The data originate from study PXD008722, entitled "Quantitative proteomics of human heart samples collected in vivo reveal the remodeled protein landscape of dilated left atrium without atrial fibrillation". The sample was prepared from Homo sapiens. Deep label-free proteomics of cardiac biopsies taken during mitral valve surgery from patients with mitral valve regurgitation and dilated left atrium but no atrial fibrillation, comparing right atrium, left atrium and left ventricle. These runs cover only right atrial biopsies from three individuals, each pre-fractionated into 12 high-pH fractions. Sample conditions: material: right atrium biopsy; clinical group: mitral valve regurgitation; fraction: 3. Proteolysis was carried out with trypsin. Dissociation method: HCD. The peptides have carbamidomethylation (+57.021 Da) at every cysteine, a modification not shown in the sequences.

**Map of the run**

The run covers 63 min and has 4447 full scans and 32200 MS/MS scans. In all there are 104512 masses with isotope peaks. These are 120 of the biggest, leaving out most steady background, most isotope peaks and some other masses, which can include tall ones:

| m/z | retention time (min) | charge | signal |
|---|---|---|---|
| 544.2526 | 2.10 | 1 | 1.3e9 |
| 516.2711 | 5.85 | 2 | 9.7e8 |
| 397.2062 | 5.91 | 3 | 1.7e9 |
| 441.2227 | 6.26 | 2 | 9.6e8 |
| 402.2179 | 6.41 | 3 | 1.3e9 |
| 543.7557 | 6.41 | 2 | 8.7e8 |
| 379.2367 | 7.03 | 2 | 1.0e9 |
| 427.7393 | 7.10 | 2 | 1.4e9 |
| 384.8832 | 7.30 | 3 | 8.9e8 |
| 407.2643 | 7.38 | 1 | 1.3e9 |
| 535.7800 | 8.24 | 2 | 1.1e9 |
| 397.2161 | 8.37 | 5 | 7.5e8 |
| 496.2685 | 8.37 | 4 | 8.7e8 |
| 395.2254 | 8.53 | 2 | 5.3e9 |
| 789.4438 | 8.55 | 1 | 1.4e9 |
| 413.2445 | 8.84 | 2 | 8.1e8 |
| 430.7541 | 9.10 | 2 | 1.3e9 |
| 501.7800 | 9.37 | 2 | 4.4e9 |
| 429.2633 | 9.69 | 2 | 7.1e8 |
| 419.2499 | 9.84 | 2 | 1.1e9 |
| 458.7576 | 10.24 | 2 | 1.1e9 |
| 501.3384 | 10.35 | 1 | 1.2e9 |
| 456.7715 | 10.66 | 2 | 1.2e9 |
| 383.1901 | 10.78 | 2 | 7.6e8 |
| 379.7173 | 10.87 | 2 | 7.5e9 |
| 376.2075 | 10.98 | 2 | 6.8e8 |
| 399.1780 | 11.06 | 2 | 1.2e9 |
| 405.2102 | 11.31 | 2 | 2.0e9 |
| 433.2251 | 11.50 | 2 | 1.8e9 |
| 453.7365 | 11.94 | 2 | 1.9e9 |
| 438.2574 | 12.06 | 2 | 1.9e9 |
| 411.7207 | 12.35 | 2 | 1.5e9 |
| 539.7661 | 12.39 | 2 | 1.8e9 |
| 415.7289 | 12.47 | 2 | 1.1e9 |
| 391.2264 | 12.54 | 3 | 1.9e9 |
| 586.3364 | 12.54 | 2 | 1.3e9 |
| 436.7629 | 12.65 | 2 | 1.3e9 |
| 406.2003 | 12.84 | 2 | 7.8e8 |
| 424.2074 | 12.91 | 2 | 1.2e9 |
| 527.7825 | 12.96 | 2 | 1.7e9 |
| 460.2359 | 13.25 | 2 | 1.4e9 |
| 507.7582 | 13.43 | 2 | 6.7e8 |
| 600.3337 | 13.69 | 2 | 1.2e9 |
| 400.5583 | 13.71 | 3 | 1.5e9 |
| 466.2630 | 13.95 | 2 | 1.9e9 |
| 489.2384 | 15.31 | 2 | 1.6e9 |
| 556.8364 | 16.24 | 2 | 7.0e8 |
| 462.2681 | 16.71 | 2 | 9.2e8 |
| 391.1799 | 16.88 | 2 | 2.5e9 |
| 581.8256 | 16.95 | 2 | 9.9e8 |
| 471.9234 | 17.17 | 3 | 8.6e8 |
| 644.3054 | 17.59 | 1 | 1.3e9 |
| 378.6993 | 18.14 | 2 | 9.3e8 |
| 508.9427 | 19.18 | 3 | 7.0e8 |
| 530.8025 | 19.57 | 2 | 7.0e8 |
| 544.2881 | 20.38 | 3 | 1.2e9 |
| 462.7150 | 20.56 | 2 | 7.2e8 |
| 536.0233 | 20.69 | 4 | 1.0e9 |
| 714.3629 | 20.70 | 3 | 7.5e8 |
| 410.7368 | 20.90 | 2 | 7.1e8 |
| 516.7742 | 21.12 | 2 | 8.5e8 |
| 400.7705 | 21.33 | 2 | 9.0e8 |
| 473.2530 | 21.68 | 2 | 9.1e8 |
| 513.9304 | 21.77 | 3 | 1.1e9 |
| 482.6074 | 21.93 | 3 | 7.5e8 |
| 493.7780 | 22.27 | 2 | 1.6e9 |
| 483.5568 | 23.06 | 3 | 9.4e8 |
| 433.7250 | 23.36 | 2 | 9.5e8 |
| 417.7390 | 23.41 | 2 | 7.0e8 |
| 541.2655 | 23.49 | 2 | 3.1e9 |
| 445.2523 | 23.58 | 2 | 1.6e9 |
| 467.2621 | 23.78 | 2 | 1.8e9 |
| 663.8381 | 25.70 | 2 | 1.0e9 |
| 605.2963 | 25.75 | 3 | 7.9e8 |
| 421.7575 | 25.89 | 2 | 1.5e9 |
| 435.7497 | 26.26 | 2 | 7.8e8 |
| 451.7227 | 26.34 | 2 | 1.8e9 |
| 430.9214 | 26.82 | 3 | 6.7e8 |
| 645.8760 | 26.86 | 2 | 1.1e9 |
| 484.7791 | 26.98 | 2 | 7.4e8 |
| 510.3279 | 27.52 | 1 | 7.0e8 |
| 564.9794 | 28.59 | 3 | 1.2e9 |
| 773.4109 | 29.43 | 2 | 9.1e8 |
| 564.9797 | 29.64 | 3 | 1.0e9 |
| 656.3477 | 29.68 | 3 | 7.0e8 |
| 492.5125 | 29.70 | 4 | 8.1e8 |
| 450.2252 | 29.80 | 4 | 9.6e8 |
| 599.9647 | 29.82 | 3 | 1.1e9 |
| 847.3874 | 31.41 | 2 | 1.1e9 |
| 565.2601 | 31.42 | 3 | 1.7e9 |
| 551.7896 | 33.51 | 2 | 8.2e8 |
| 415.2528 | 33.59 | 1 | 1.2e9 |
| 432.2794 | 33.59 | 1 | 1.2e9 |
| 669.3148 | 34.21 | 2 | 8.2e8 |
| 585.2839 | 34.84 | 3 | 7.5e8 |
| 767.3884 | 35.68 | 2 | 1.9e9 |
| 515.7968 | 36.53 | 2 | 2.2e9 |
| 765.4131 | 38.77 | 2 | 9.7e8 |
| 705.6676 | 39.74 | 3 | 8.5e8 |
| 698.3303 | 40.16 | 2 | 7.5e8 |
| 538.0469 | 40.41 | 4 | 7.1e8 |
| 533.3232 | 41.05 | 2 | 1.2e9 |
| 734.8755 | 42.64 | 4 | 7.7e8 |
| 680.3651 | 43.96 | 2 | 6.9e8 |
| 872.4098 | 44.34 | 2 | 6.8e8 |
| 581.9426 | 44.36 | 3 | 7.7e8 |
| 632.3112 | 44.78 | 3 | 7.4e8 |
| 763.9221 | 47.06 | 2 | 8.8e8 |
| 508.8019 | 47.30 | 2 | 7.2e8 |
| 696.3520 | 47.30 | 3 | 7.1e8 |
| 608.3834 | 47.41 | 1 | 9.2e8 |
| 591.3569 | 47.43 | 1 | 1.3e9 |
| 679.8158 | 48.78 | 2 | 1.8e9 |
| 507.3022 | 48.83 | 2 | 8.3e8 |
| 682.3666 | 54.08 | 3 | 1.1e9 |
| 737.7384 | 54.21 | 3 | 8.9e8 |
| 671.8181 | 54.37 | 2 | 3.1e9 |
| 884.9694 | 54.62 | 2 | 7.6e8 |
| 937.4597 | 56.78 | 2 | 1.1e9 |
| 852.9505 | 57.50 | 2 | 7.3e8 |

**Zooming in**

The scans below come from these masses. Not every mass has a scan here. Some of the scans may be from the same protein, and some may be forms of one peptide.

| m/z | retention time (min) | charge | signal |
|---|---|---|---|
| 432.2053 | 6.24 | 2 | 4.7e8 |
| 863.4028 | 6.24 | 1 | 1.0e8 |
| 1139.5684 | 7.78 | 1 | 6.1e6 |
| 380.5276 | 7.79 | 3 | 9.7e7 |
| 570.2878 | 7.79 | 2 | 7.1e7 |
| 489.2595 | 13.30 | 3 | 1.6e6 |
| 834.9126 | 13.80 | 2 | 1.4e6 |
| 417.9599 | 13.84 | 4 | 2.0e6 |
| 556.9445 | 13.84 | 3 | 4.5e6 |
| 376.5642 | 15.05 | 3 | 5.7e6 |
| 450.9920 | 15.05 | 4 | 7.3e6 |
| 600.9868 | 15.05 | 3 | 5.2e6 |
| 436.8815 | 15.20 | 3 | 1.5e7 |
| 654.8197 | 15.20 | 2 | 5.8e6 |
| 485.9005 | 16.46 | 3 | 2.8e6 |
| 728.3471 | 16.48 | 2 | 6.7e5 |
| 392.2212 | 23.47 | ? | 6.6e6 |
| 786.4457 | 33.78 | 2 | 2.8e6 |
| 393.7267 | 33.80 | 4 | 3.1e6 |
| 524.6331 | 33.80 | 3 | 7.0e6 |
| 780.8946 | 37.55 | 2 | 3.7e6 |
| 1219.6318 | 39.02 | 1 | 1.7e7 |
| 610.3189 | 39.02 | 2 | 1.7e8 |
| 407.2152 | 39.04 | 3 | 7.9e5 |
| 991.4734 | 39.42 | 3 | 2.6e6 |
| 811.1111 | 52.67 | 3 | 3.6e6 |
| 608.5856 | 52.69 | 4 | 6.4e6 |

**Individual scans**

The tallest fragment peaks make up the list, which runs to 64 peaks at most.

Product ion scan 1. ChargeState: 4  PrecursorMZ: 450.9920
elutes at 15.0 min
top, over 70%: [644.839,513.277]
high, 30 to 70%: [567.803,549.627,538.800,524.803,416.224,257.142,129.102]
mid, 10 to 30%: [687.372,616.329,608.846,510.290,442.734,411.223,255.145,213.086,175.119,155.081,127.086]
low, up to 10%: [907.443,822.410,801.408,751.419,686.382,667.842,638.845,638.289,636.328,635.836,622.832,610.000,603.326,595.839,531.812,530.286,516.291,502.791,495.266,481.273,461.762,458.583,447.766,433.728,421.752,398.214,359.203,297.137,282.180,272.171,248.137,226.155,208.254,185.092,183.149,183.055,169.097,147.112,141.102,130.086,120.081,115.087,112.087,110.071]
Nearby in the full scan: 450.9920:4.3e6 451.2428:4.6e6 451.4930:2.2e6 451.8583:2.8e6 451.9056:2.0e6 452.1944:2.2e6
Peak identities: 175.12 -> y1, 272.17 -> y2, 359.20 -> y3, 416.22 -> y4, 513.28 -> y5, 257.14 -> y5++, 667.84 -> y13++, 549.63 -> y16+++, 155.08 -> b2, 538.80 -> b11++, 644.84 -> b13++, 255.15 -> y2-NH3, 398.21 -> y4-H2O, 495.27 -> y5-H2O, 248.14 -> y5-H2O++, 530.29 -> b11-NH3++, 635.84 -> b13-H2O++, 636.33 -> b13-NH3++, 127.09 -> a2, 141.10 -> int. PA-CO, 169.10 -> int. PA, 185.09 -> int. PS, 213.09 -> int. PD, 112.09 -> immonium R-NH3
Top hit: GPGVRPSRTPAPDPGSPR
Probability correct: 0.90
From: DnaJ homolog subfamily C member 30, mitochondrial (DNAJC30, Q96LL9)

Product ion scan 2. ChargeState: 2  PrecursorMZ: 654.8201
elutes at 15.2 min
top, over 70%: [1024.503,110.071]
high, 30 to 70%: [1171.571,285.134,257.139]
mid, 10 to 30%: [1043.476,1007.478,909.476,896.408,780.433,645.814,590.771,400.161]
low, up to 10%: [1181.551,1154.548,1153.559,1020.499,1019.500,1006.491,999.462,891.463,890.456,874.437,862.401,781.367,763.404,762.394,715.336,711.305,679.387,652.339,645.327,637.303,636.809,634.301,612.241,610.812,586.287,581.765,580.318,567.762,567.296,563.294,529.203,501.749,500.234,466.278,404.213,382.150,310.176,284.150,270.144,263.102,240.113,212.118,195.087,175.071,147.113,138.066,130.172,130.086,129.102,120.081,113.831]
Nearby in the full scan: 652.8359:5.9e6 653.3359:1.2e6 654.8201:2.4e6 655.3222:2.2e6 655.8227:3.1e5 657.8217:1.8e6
Peak identities: 147.11 -> y1, 310.18 -> y2, 466.28 -> y3, 580.32 -> y4, 679.39 -> y5, 780.43 -> y6, 909.48 -> y7, 1024.50 -> y8, 1171.57 -> y9, 586.29 -> y9++, 285.13 -> b2, 400.16 -> b3, 529.20 -> b4, 999.46 -> b8, 500.23 -> b8++, 581.77 -> b9++, 129.10 -> y1-H2O, 130.09 -> y1-NH3, 563.29 -> y4-NH3, 763.40 -> y6-NH3, 891.46 -> y7-H2O, 1006.49 -> y8-H2O, 1007.48 -> y8-NH3, 1153.56 -> y9-H2O, 1154.55 -> y9-NH3, 382.15 -> b3-H2O, 612.24 -> b5-H2O, 711.31 -> b6-H2O, 257.14 -> a2, 645.81 -> parent-H2O++, 263.10 -> int. FD, 110.07 -> immonium H, 120.08 -> immonium F
Top hit: HFDETVNRYK
Probability correct: 0.99
From: Dolichyl-diphosphooligosaccharide--protein glycosyltransferase subunit 1 (RPN1, P04843)

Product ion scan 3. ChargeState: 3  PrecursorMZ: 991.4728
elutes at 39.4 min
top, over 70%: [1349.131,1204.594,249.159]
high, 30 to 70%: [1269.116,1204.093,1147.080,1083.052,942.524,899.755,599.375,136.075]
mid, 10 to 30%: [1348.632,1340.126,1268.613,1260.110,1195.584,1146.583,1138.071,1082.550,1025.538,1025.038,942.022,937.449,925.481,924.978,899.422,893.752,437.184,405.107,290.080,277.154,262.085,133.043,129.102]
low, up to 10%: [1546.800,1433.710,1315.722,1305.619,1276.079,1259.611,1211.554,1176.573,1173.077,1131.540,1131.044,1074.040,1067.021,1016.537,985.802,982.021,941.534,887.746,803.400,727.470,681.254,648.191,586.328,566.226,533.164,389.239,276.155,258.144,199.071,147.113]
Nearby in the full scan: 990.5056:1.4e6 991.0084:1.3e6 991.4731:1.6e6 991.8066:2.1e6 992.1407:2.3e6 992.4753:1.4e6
Peak identities: nothing assigned
Top hit: no confident match

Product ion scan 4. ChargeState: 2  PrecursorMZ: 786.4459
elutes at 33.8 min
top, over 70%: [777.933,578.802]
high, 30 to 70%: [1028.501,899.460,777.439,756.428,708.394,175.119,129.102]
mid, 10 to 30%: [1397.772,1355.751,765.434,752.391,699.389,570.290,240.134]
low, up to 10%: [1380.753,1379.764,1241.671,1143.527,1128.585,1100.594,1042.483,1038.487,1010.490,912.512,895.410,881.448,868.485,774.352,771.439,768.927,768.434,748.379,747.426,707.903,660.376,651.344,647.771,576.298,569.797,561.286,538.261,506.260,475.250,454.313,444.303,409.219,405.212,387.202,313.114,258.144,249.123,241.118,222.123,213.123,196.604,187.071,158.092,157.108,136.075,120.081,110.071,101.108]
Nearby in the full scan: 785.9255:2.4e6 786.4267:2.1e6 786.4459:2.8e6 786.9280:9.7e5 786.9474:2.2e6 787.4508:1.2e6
Peak identities: 175.12 -> y1, 444.30 -> y3, 660.38 -> y5, 454.31 -> b4, 912.51 -> b8, 1128.59 -> b10, 1241.67 -> b11, 1397.77 -> b12, 699.39 -> b12++, 157.11 -> y1-H2O, 158.09 -> y1-NH3, 1379.76 -> b12-H2O, 1380.75 -> b12-NH3, 1100.59 -> a10, 777.44 -> parent-H2O++, 777.93 -> parent-NH3++
Top hit: LAIRESIESEIRR
Probability correct: 0.90
From: Transitional endoplasmic reticulum ATPase (VCP, P55072)

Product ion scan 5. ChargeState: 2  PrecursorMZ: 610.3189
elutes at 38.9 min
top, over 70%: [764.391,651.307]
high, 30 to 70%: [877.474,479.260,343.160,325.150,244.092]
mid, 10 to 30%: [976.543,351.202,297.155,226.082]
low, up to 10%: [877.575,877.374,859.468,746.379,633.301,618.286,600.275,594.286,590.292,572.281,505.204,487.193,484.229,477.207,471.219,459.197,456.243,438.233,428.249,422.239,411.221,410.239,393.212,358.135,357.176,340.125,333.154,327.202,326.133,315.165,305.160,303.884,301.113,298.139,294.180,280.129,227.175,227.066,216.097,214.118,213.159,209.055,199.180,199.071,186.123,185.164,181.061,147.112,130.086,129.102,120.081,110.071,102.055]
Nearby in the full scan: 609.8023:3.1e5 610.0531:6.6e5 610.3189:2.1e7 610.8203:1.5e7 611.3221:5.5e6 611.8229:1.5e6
Peak identities: 147.11 -> y1, 294.18 -> y2, 351.20 -> y3, 422.24 -> y4, 479.26 -> y5, 594.29 -> y6, 651.31 -> y7, 764.39 -> y8, 877.47 -> y9, 976.54 -> y10, 244.09 -> b2, 343.16 -> b3, 456.24 -> b4, 129.10 -> y1-H2O, 130.09 -> y1-NH3, 633.30 -> y7-H2O, 746.38 -> y8-H2O, 859.47 -> y9-H2O, 226.08 -> b2-H2O, 227.07 -> b2-NH3, 325.15 -> b3-H2O, 326.13 -> b3-NH3, 438.23 -> b4-H2O, 102.06 -> a1, 216.10 -> a2, 315.17 -> a3, 428.25 -> a4, 185.16 -> int. VL-CO, 186.12 -> int. NV-CO, 199.18 -> int. LI-CO, 213.16 -> int. VL, 214.12 -> int. NV, 227.18 -> int. LI, 301.11 -> int. GDGA, 327.20 -> int. NVL, 333.15 -> int. GAGF, 120.08 -> immonium F
Top hit: ENVLIGDGAGFK
Probability correct: 0.99
From: Medium-chain specific acyl-CoA dehydrogenase, mitochondrial (ACADM, P11310)

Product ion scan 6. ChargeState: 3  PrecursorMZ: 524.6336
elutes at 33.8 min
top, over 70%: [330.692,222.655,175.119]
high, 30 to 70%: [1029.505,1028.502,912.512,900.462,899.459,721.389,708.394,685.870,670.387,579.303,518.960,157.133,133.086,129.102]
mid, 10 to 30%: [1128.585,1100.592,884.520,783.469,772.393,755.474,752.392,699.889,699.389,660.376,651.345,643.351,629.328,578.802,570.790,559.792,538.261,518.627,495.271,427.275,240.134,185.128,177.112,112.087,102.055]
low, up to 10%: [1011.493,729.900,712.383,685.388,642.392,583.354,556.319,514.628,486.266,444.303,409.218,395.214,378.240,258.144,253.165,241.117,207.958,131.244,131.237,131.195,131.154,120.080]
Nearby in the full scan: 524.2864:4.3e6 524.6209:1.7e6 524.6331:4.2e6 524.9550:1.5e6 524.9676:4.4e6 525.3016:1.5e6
The same neutral mass as scan 4, at another charge and at about the same time. The peaks in common include scan 4's b8, b10, b12++, y1, y3 and y5.
Peak identities: 175.12 -> y1, 444.30 -> y3, 222.66 -> y3++, 660.38 -> y5, 330.69 -> y5++, 395.21 -> y6++, 495.27 -> y8++, 559.79 -> y9++, 729.90 -> y12++, 185.13 -> b2, 583.35 -> b5, 670.39 -> b6, 783.47 -> b7, 912.51 -> b8, 1128.59 -> b10, 699.39 -> b12++, 427.28 -> y3-NH3, 556.32 -> y4-NH3, 643.35 -> y5-NH3, 772.39 -> y6-NH3, 486.27 -> y8-H2O++, 629.33 -> y10-NH3++, 685.87 -> y11-NH3++, 721.39 -> y12-NH3++, 157.13 -> a2, 642.39 -> a6, 755.47 -> a7, 884.52 -> a8, 1100.59 -> a10, 518.63 -> parent-H2O+++, 518.96 -> parent-NH3+++, 102.06 -> immonium E, 112.09 -> immonium R-NH3, 699.89 -> b12++ M+1
Top hit: LAIRESIESEIRR
Probability correct: 0.99
From: Transitional endoplasmic reticulum ATPase (VCP, P55072)

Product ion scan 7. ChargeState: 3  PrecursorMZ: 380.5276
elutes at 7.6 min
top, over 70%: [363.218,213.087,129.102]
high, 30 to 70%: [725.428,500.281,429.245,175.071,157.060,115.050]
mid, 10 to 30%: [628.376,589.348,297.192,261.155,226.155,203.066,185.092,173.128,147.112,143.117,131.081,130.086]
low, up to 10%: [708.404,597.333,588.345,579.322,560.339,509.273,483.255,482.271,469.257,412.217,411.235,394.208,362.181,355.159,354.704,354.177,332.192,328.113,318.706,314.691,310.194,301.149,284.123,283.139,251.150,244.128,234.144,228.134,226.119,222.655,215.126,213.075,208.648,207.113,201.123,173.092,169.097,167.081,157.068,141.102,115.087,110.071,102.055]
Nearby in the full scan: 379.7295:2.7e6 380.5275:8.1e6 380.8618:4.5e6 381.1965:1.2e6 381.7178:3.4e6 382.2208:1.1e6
Peak identities: 147.11 -> y1, 261.16 -> y2, 131.08 -> y2++, 332.19 -> y3, 429.25 -> y4, 215.13 -> y4++, 500.28 -> y5, 628.38 -> y6, 314.69 -> y6++, 725.43 -> y7, 363.22 -> y7++, 469.26 -> y9++, 203.07 -> b2, 129.10 -> y1-H2O, 130.09 -> y1-NH3, 244.13 -> y2-NH3, 411.24 -> y4-H2O, 412.22 -> y4-NH3, 483.26 -> y5-NH3, 708.40 -> y7-NH3, 354.70 -> y7-NH3++, 175.07 -> a2, 141.10 -> int. AP-CO, 169.10 -> int. AP, 185.09 -> int. DP-CO, 213.09 -> int. DP, 226.16 -> int. PK, 283.14 -> int. PAN, 297.19 -> int. PKA, 328.11 -> int. DPD, 354.18 -> int. APAN, 509.27 -> int. PDPKA, 579.32 -> int. PKAPAN
Top hit: SDPDPKAPANK
Probability correct: 0.99
From: Medium-chain specific acyl-CoA dehydrogenase, mitochondrial (ACADM, P11310)

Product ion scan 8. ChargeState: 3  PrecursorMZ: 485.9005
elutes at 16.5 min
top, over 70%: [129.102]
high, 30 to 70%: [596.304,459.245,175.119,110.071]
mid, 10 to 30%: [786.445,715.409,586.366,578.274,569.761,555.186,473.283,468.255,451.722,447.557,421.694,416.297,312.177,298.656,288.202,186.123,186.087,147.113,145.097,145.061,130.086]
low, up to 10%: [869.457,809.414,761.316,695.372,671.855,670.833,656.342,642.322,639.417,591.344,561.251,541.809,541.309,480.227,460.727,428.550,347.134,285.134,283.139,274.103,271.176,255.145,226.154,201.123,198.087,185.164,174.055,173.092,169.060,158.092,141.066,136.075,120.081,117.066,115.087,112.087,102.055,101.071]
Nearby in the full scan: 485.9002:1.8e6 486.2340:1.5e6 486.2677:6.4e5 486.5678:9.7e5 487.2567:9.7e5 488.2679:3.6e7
Peak identities: 175.12 -> y1, 312.18 -> y2, 459.25 -> y3, 596.30 -> y4, 298.66 -> y4++, 695.37 -> y5, 809.41 -> y6, 578.27 -> y8++, 642.32 -> y9++, 428.55 -> y9+++, 670.83 -> y10++, 447.56 -> y10+++, 761.32 -> b6, 158.09 -> y1-NH3, 460.73 -> y7-NH3++, 569.76 -> y8-NH3++, 283.14 -> b3-H2O, 421.69 -> b7-H2O++, 145.06 -> a2, 480.23 -> parent-NH3+++, 186.12 -> int. GK, 285.13 -> int. HF, 347.13 -> int. W[+31.9898]Q, 101.07 -> immonium Q, 110.07 -> immonium H, 112.09 -> immonium R-NH3, 120.08 -> immonium F
Top hit: DGKW[+31.9898]QNVHFHR
Probability correct: 0.90
From: Calcium/calmodulin-dependent protein kinase type II subunit delta (CAMK2D, Q13557)

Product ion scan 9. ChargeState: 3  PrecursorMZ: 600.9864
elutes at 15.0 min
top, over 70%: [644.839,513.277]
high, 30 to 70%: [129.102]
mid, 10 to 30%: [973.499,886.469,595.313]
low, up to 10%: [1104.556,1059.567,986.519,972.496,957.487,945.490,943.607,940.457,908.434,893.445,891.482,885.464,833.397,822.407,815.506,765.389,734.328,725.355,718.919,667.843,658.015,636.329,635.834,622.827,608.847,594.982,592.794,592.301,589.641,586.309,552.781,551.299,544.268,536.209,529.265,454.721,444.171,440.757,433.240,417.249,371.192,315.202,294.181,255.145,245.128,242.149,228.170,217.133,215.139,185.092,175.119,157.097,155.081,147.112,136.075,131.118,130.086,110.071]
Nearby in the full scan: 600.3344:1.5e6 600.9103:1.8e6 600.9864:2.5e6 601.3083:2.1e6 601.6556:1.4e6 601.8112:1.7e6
Same neutral mass as scan 1, at another charge and at about the same time. Shared peaks include that scan's b2, b13++, y1, y5 and y13++.
Peak identities: 175.12 -> y1, 513.28 -> y5, 725.36 -> y7, 893.45 -> y9, 667.84 -> y13++, 155.08 -> b2, 644.84 -> b13++, 765.39 -> b16++, 255.15 -> y2-NH3, 891.48 -> b9-NH3, 1059.57 -> b11-NH3, 635.83 -> b13-H2O++, 636.33 -> b13-NH3++, 594.98 -> parent-H2O+++, 595.31 -> parent-NH3+++, 129.10 -> int. GV-CO, 157.10 -> int. GV, 185.09 -> int. PS
Top hit: GPGVRPSRTPAPDPGSPR
Probability correct: 0.90
From: DnaJ homolog subfamily C member 30, mitochondrial (DNAJC30, Q96LL9)

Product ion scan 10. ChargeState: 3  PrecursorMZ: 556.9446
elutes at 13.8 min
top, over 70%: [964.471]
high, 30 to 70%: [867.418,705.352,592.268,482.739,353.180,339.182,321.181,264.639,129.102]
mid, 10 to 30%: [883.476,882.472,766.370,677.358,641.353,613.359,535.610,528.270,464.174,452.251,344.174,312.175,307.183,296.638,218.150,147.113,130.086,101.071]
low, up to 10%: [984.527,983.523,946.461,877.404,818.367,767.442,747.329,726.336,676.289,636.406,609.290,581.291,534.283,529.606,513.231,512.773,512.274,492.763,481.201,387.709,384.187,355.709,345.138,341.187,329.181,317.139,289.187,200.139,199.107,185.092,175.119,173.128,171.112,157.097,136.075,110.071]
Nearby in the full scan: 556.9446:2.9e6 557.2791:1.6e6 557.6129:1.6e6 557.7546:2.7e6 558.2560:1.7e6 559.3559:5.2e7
Peak identities: 147.11 -> y1, 218.15 -> y2, 289.19 -> y3, 452.25 -> y4, 581.29 -> y5, 766.37 -> y7, 867.42 -> y8, 964.47 -> y9, 482.74 -> y9++, 317.14 -> b2, 464.17 -> b3, 592.27 -> b4, 296.64 -> b4++, 705.35 -> b5, 353.18 -> b5++, 609.29 -> b10++, 726.34 -> b12++, 129.10 -> y1-H2O, 130.09 -> y1-NH3, 200.14 -> y2-H2O, 946.46 -> y9-H2O, 528.27 -> b4-CH4SO, 641.35 -> b5-CH4SO, 344.17 -> b5-H2O++, 677.36 -> a5, 535.61 -> parent-CH4SO+++, 171.11 -> int. PT-CO, 199.11 -> int. PT, 384.19 -> int. PTGQ, 513.23 -> int. PTGQE, 676.29 -> int. PTGQEY, 101.07 -> immonium Q, 136.08 -> immonium Y
Top hit: RCM[+15.9949]KIPTGQEYAAK
Probability correct: 0.99
From: Calcium/calmodulin-dependent protein kinase type II subunit delta (CAMK2D, Q13557)

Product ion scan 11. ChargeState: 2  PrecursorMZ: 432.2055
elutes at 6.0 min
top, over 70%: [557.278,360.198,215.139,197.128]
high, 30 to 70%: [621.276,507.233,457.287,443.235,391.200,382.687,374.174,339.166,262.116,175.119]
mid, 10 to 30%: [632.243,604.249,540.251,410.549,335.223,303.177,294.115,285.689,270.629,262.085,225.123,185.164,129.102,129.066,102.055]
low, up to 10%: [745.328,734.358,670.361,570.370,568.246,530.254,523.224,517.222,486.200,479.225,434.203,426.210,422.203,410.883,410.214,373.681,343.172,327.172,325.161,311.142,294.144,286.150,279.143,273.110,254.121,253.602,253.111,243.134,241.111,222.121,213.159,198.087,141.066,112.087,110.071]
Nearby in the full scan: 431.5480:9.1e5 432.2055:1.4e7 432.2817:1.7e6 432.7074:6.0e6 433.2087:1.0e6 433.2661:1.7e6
Peak identities: 175.12 -> y1, 303.18 -> y2, 360.20 -> y3, 507.23 -> y4, 254.12 -> y4++, 621.28 -> y5, 311.14 -> y5++, 734.36 -> y6, 243.13 -> b2, 286.15 -> y2-NH3, 343.17 -> y3-NH3, 443.24 -> y4-CH4SO, 222.12 -> y4-CH4SO++, 557.28 -> y5-CH4SO, 604.25 -> y5-NH3, 279.14 -> y5-CH4SO++, 670.36 -> y6-CH4SO, 225.12 -> b2-H2O, 339.17 -> b3-H2O, 486.20 -> b4-H2O, 102.06 -> a1, 215.14 -> a2, 112.09 -> immonium R-NH3
Top hit: ELNM[+15.9949]GQR
Probability correct: 0.99
From: Medium-chain specific acyl-CoA dehydrogenase, mitochondrial (ACADM, P11310)

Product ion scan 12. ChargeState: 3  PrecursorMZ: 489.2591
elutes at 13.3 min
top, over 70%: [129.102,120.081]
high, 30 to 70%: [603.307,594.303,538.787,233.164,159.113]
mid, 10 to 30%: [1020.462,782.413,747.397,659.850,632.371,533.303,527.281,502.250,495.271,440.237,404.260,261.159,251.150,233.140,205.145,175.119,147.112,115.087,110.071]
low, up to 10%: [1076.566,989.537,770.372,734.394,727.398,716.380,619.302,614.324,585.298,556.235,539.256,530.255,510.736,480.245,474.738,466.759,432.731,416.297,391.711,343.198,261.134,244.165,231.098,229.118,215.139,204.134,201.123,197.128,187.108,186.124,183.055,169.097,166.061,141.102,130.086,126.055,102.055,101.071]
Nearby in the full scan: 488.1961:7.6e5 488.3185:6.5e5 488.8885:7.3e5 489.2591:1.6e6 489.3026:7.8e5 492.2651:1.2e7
Peak identities: 147.11 -> y1, 404.26 -> y3, 533.30 -> y4, 632.37 -> y5, 747.40 -> y6, 466.76 -> y8++, 989.54 -> y9, 495.27 -> y9++, 1076.57 -> y10, 538.79 -> y10++, 603.31 -> y11++, 659.85 -> y12++, 440.24 -> y12+++, 261.16 -> b2, 129.10 -> y1-H2O, 130.09 -> y1-NH3, 594.30 -> y11-H2O++, 233.16 -> a2, 186.12 -> int. GK, 201.12 -> int. VE-CO, 229.12 -> int. VE, 231.10 -> int. ET, 343.20 -> int. KDV, 102.06 -> immonium E, 120.08 -> immonium F
Top hit: FLESGGKDVETRK
Probability correct: 0.99
From: PTB domain-containing engulfment adapter protein 1 (GULP1, Q9UBP9)

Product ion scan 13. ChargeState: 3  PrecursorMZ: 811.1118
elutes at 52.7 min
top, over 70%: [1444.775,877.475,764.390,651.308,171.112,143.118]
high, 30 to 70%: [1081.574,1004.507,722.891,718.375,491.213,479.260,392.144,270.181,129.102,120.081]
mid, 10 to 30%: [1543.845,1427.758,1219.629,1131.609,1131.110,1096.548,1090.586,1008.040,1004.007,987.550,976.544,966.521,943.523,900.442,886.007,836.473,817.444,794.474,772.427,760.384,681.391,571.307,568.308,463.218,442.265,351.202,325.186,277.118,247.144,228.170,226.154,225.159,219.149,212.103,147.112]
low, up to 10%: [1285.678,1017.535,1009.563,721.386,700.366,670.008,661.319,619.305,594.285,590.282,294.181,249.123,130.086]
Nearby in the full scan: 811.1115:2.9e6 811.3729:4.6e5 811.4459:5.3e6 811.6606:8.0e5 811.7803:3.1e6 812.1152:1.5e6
Against scan 5, the neutral mass is about 1211.69 Da heavier. The peaks in common include that scan's y2, y3, y5, y6, y7, y8, y9 and y10.
Peak identities: 147.11 -> y1, 294.18 -> y2, 351.20 -> y3, 479.26 -> y5, 594.29 -> y6, 651.31 -> y7, 764.39 -> y8, 877.48 -> y9, 976.54 -> y10, 1090.59 -> y11, 1219.63 -> y12, 1444.78 -> y14, 722.89 -> y14++, 1543.85 -> y15, 772.43 -> y15++, 836.47 -> y16++, 886.01 -> y17++, 943.52 -> y18++, 1008.04 -> y19++, 1081.57 -> y20++, 721.39 -> y20+++, 1131.11 -> y21++, 171.11 -> b2, 270.18 -> b3, 661.32 -> b6, 760.38 -> b7, 987.55 -> b9, 129.10 -> y1-H2O, 130.09 -> y1-NH3, 1427.76 -> y14-NH3, 143.12 -> a2, 219.15 -> int. VF-CO, 226.15 -> int. PK, 228.17 -> int. VK, 247.14 -> int. VF, 249.12 -> int. FE-CO, 277.12 -> int. FE, 392.14 -> int. FED, 442.27 -> int. DVKV, 491.21 -> int. VFED, 568.31 -> int. PKENV, 681.39 -> int. PKENVL, 120.08 -> immonium F, 1131.61 -> y21++ M+1
Top hit: GIVFEDVKVPKENVLIGDGAGFK
Probability correct: 0.99
From: Medium-chain specific acyl-CoA dehydrogenase, mitochondrial (ACADM, P11310)

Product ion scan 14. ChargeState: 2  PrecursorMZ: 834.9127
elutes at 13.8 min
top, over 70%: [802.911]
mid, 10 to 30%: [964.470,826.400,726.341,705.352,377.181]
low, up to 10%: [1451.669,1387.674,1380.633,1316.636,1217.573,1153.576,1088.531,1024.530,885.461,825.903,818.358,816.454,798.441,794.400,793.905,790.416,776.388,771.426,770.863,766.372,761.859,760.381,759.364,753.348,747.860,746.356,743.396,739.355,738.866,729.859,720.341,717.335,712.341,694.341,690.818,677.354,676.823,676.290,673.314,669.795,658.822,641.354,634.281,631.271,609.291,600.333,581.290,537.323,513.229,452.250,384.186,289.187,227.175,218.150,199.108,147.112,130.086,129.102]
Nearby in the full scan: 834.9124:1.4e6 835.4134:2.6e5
Same neutral mass as scan 10, at another charge and at about the same time. Recurring here: that scan's b12++, y1, y2, y3, y4, y5, y7 and y9.
Peak identities: 147.11 -> y1, 218.15 -> y2, 289.19 -> y3, 452.25 -> y4, 581.29 -> y5, 766.37 -> y7, 964.47 -> y9, 705.35 -> b5, 1088.53 -> b9, 1217.57 -> b10, 609.29 -> b10++, 1380.63 -> b11, 690.82 -> b11++, 1451.67 -> b12, 726.34 -> b12++, 761.86 -> b13++, 129.10 -> y1-H2O, 130.09 -> y1-NH3, 747.86 -> y13-H2O++, 641.35 -> b5-CH4SO, 1024.53 -> b9-CH4SO, 1153.58 -> b10-CH4SO, 1316.64 -> b11-CH4SO, 1387.67 -> b12-CH4SO, 717.34 -> b12-H2O++, 753.35 -> b13-NH3++, 677.35 -> a5, 802.91 -> parent-CH4SO++, 825.90 -> parent-H2O++, 826.40 -> parent-NH3++, 384.19 -> int. PTGQ, 513.23 -> int. PTGQE, 676.29 -> int. PTGQEY
Top hit: RCM[+15.9949]KIPTGQEYAAK
Probability correct: 0.99
From: Calcium/calmodulin-dependent protein kinase type II subunit delta (CAMK2D, Q13557)

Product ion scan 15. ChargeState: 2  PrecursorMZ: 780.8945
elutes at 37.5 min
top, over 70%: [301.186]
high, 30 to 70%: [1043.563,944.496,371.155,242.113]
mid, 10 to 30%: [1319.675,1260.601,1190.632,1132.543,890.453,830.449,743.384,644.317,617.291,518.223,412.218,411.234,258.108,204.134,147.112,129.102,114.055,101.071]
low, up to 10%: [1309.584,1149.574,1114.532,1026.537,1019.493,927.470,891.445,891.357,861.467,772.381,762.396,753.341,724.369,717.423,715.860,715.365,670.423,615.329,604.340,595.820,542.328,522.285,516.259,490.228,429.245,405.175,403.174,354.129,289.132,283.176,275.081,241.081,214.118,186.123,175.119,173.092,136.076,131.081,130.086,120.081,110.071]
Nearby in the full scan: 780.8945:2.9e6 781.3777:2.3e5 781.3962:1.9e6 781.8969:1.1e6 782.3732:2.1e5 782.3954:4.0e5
Peak identities: 147.11 -> y1, 204.13 -> y2, 301.19 -> y3, 429.25 -> y4, 542.33 -> y5, 670.42 -> y6, 830.45 -> y7, 944.50 -> y8, 1043.56 -> y9, 522.29 -> y9++, 1190.63 -> y10, 595.82 -> y10++, 1319.68 -> y11, 724.37 -> y12++, 114.06 -> b1, 242.11 -> b2, 371.16 -> b3, 518.22 -> b4, 617.29 -> b5, 891.36 -> b7, 1132.54 -> b9, 1260.60 -> b10, 129.10 -> y1-H2O, 130.09 -> y1-NH3, 186.12 -> y2-H2O, 283.18 -> y3-H2O, 411.23 -> y4-H2O, 412.22 -> y4-NH3, 927.47 -> y8-NH3, 1026.54 -> y9-NH3, 715.37 -> y12-H2O++, 715.86 -> y12-NH3++, 354.13 -> b3-NH3, 1114.53 -> b9-H2O, 214.12 -> a2, 490.23 -> a4, 772.38 -> parent-NH3++, 258.11 -> int. QE, 275.08 -> int. NC, 289.13 -> int. CK, 403.17 -> int. NCK, 405.18 -> int. QEF, 516.26 -> int. NCKI, 101.07 -> immonium Q, 120.08 -> immonium F
Top hit: [+42.0106]-AQEFVNCKIQPGK
Probability correct: 0.99
From: Glutaredoxin-1 (GLRX, P35754)

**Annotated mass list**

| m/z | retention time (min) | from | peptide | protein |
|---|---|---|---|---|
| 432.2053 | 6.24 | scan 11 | ELNM[+15.9949]GQR | ACADM |
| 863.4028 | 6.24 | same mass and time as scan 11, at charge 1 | ELNM[+15.9949]GQR | ACADM |
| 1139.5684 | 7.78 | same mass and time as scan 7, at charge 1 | SDPDPKAPANK | ACADM |
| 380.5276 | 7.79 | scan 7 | SDPDPKAPANK | ACADM |
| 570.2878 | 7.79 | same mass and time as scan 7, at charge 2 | SDPDPKAPANK | ACADM |
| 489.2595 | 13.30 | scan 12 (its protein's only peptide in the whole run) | FLESGGKDVETRK | GULP1 (rests on one peptide) |
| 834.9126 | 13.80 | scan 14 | RCM[+15.9949]KIPTGQEYAAK | CAMK2D |
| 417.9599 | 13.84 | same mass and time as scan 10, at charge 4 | RCM[+15.9949]KIPTGQEYAAK | CAMK2D |
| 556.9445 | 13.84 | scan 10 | RCM[+15.9949]KIPTGQEYAAK | CAMK2D |
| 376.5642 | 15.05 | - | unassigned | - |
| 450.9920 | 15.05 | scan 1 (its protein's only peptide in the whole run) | GPGVRPSRTPAPDPGSPR | DNAJC30 (rests on one peptide) |
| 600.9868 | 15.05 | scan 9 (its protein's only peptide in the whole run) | GPGVRPSRTPAPDPGSPR | DNAJC30 (rests on one peptide) |
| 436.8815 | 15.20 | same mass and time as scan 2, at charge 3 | HFDETVNRYK | RPN1 |
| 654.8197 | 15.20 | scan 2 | HFDETVNRYK | RPN1 |
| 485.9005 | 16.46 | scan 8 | DGKW[+31.9898]QNVHFHR | CAMK2D |
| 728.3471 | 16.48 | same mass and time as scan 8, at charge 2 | DGKW[+31.9898]QNVHFHR | CAMK2D |
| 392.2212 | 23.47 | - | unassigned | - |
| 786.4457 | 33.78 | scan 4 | LAIRESIESEIRR | VCP |
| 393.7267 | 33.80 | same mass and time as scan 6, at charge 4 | LAIRESIESEIRR | VCP |
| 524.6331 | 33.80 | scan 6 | LAIRESIESEIRR | VCP |
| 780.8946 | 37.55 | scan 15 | [+42.0106]-AQEFVNCKIQPGK | GLRX |
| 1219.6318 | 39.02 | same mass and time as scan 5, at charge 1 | ENVLIGDGAGFK | ACADM |
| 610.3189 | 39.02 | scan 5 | ENVLIGDGAGFK | ACADM |
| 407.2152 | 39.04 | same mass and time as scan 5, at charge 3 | ENVLIGDGAGFK | ACADM |
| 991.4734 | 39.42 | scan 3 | unassigned | - |
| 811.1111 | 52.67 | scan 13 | GIVFEDVKVPKENVLIGDGAGFK | ACADM |
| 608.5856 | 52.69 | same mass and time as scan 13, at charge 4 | GIVFEDVKVPKENVLIGDGAGFK | ACADM |

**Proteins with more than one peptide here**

- Scans 5, 7, 11 and 13: 4 peptides of Medium-chain specific acyl-CoA dehydrogenase, mitochondrial (ACADM, P11310). These scans cover residues 207-217, 237-243 and 249-271 of its 421 residues.
- Scans 8, 10 and 14: 2 peptides of Calcium/calmodulin-dependent protein kinase type II subunit delta (CAMK2D, Q13557). These scans cover residues 30-43 and 459-469 of its 499 residues.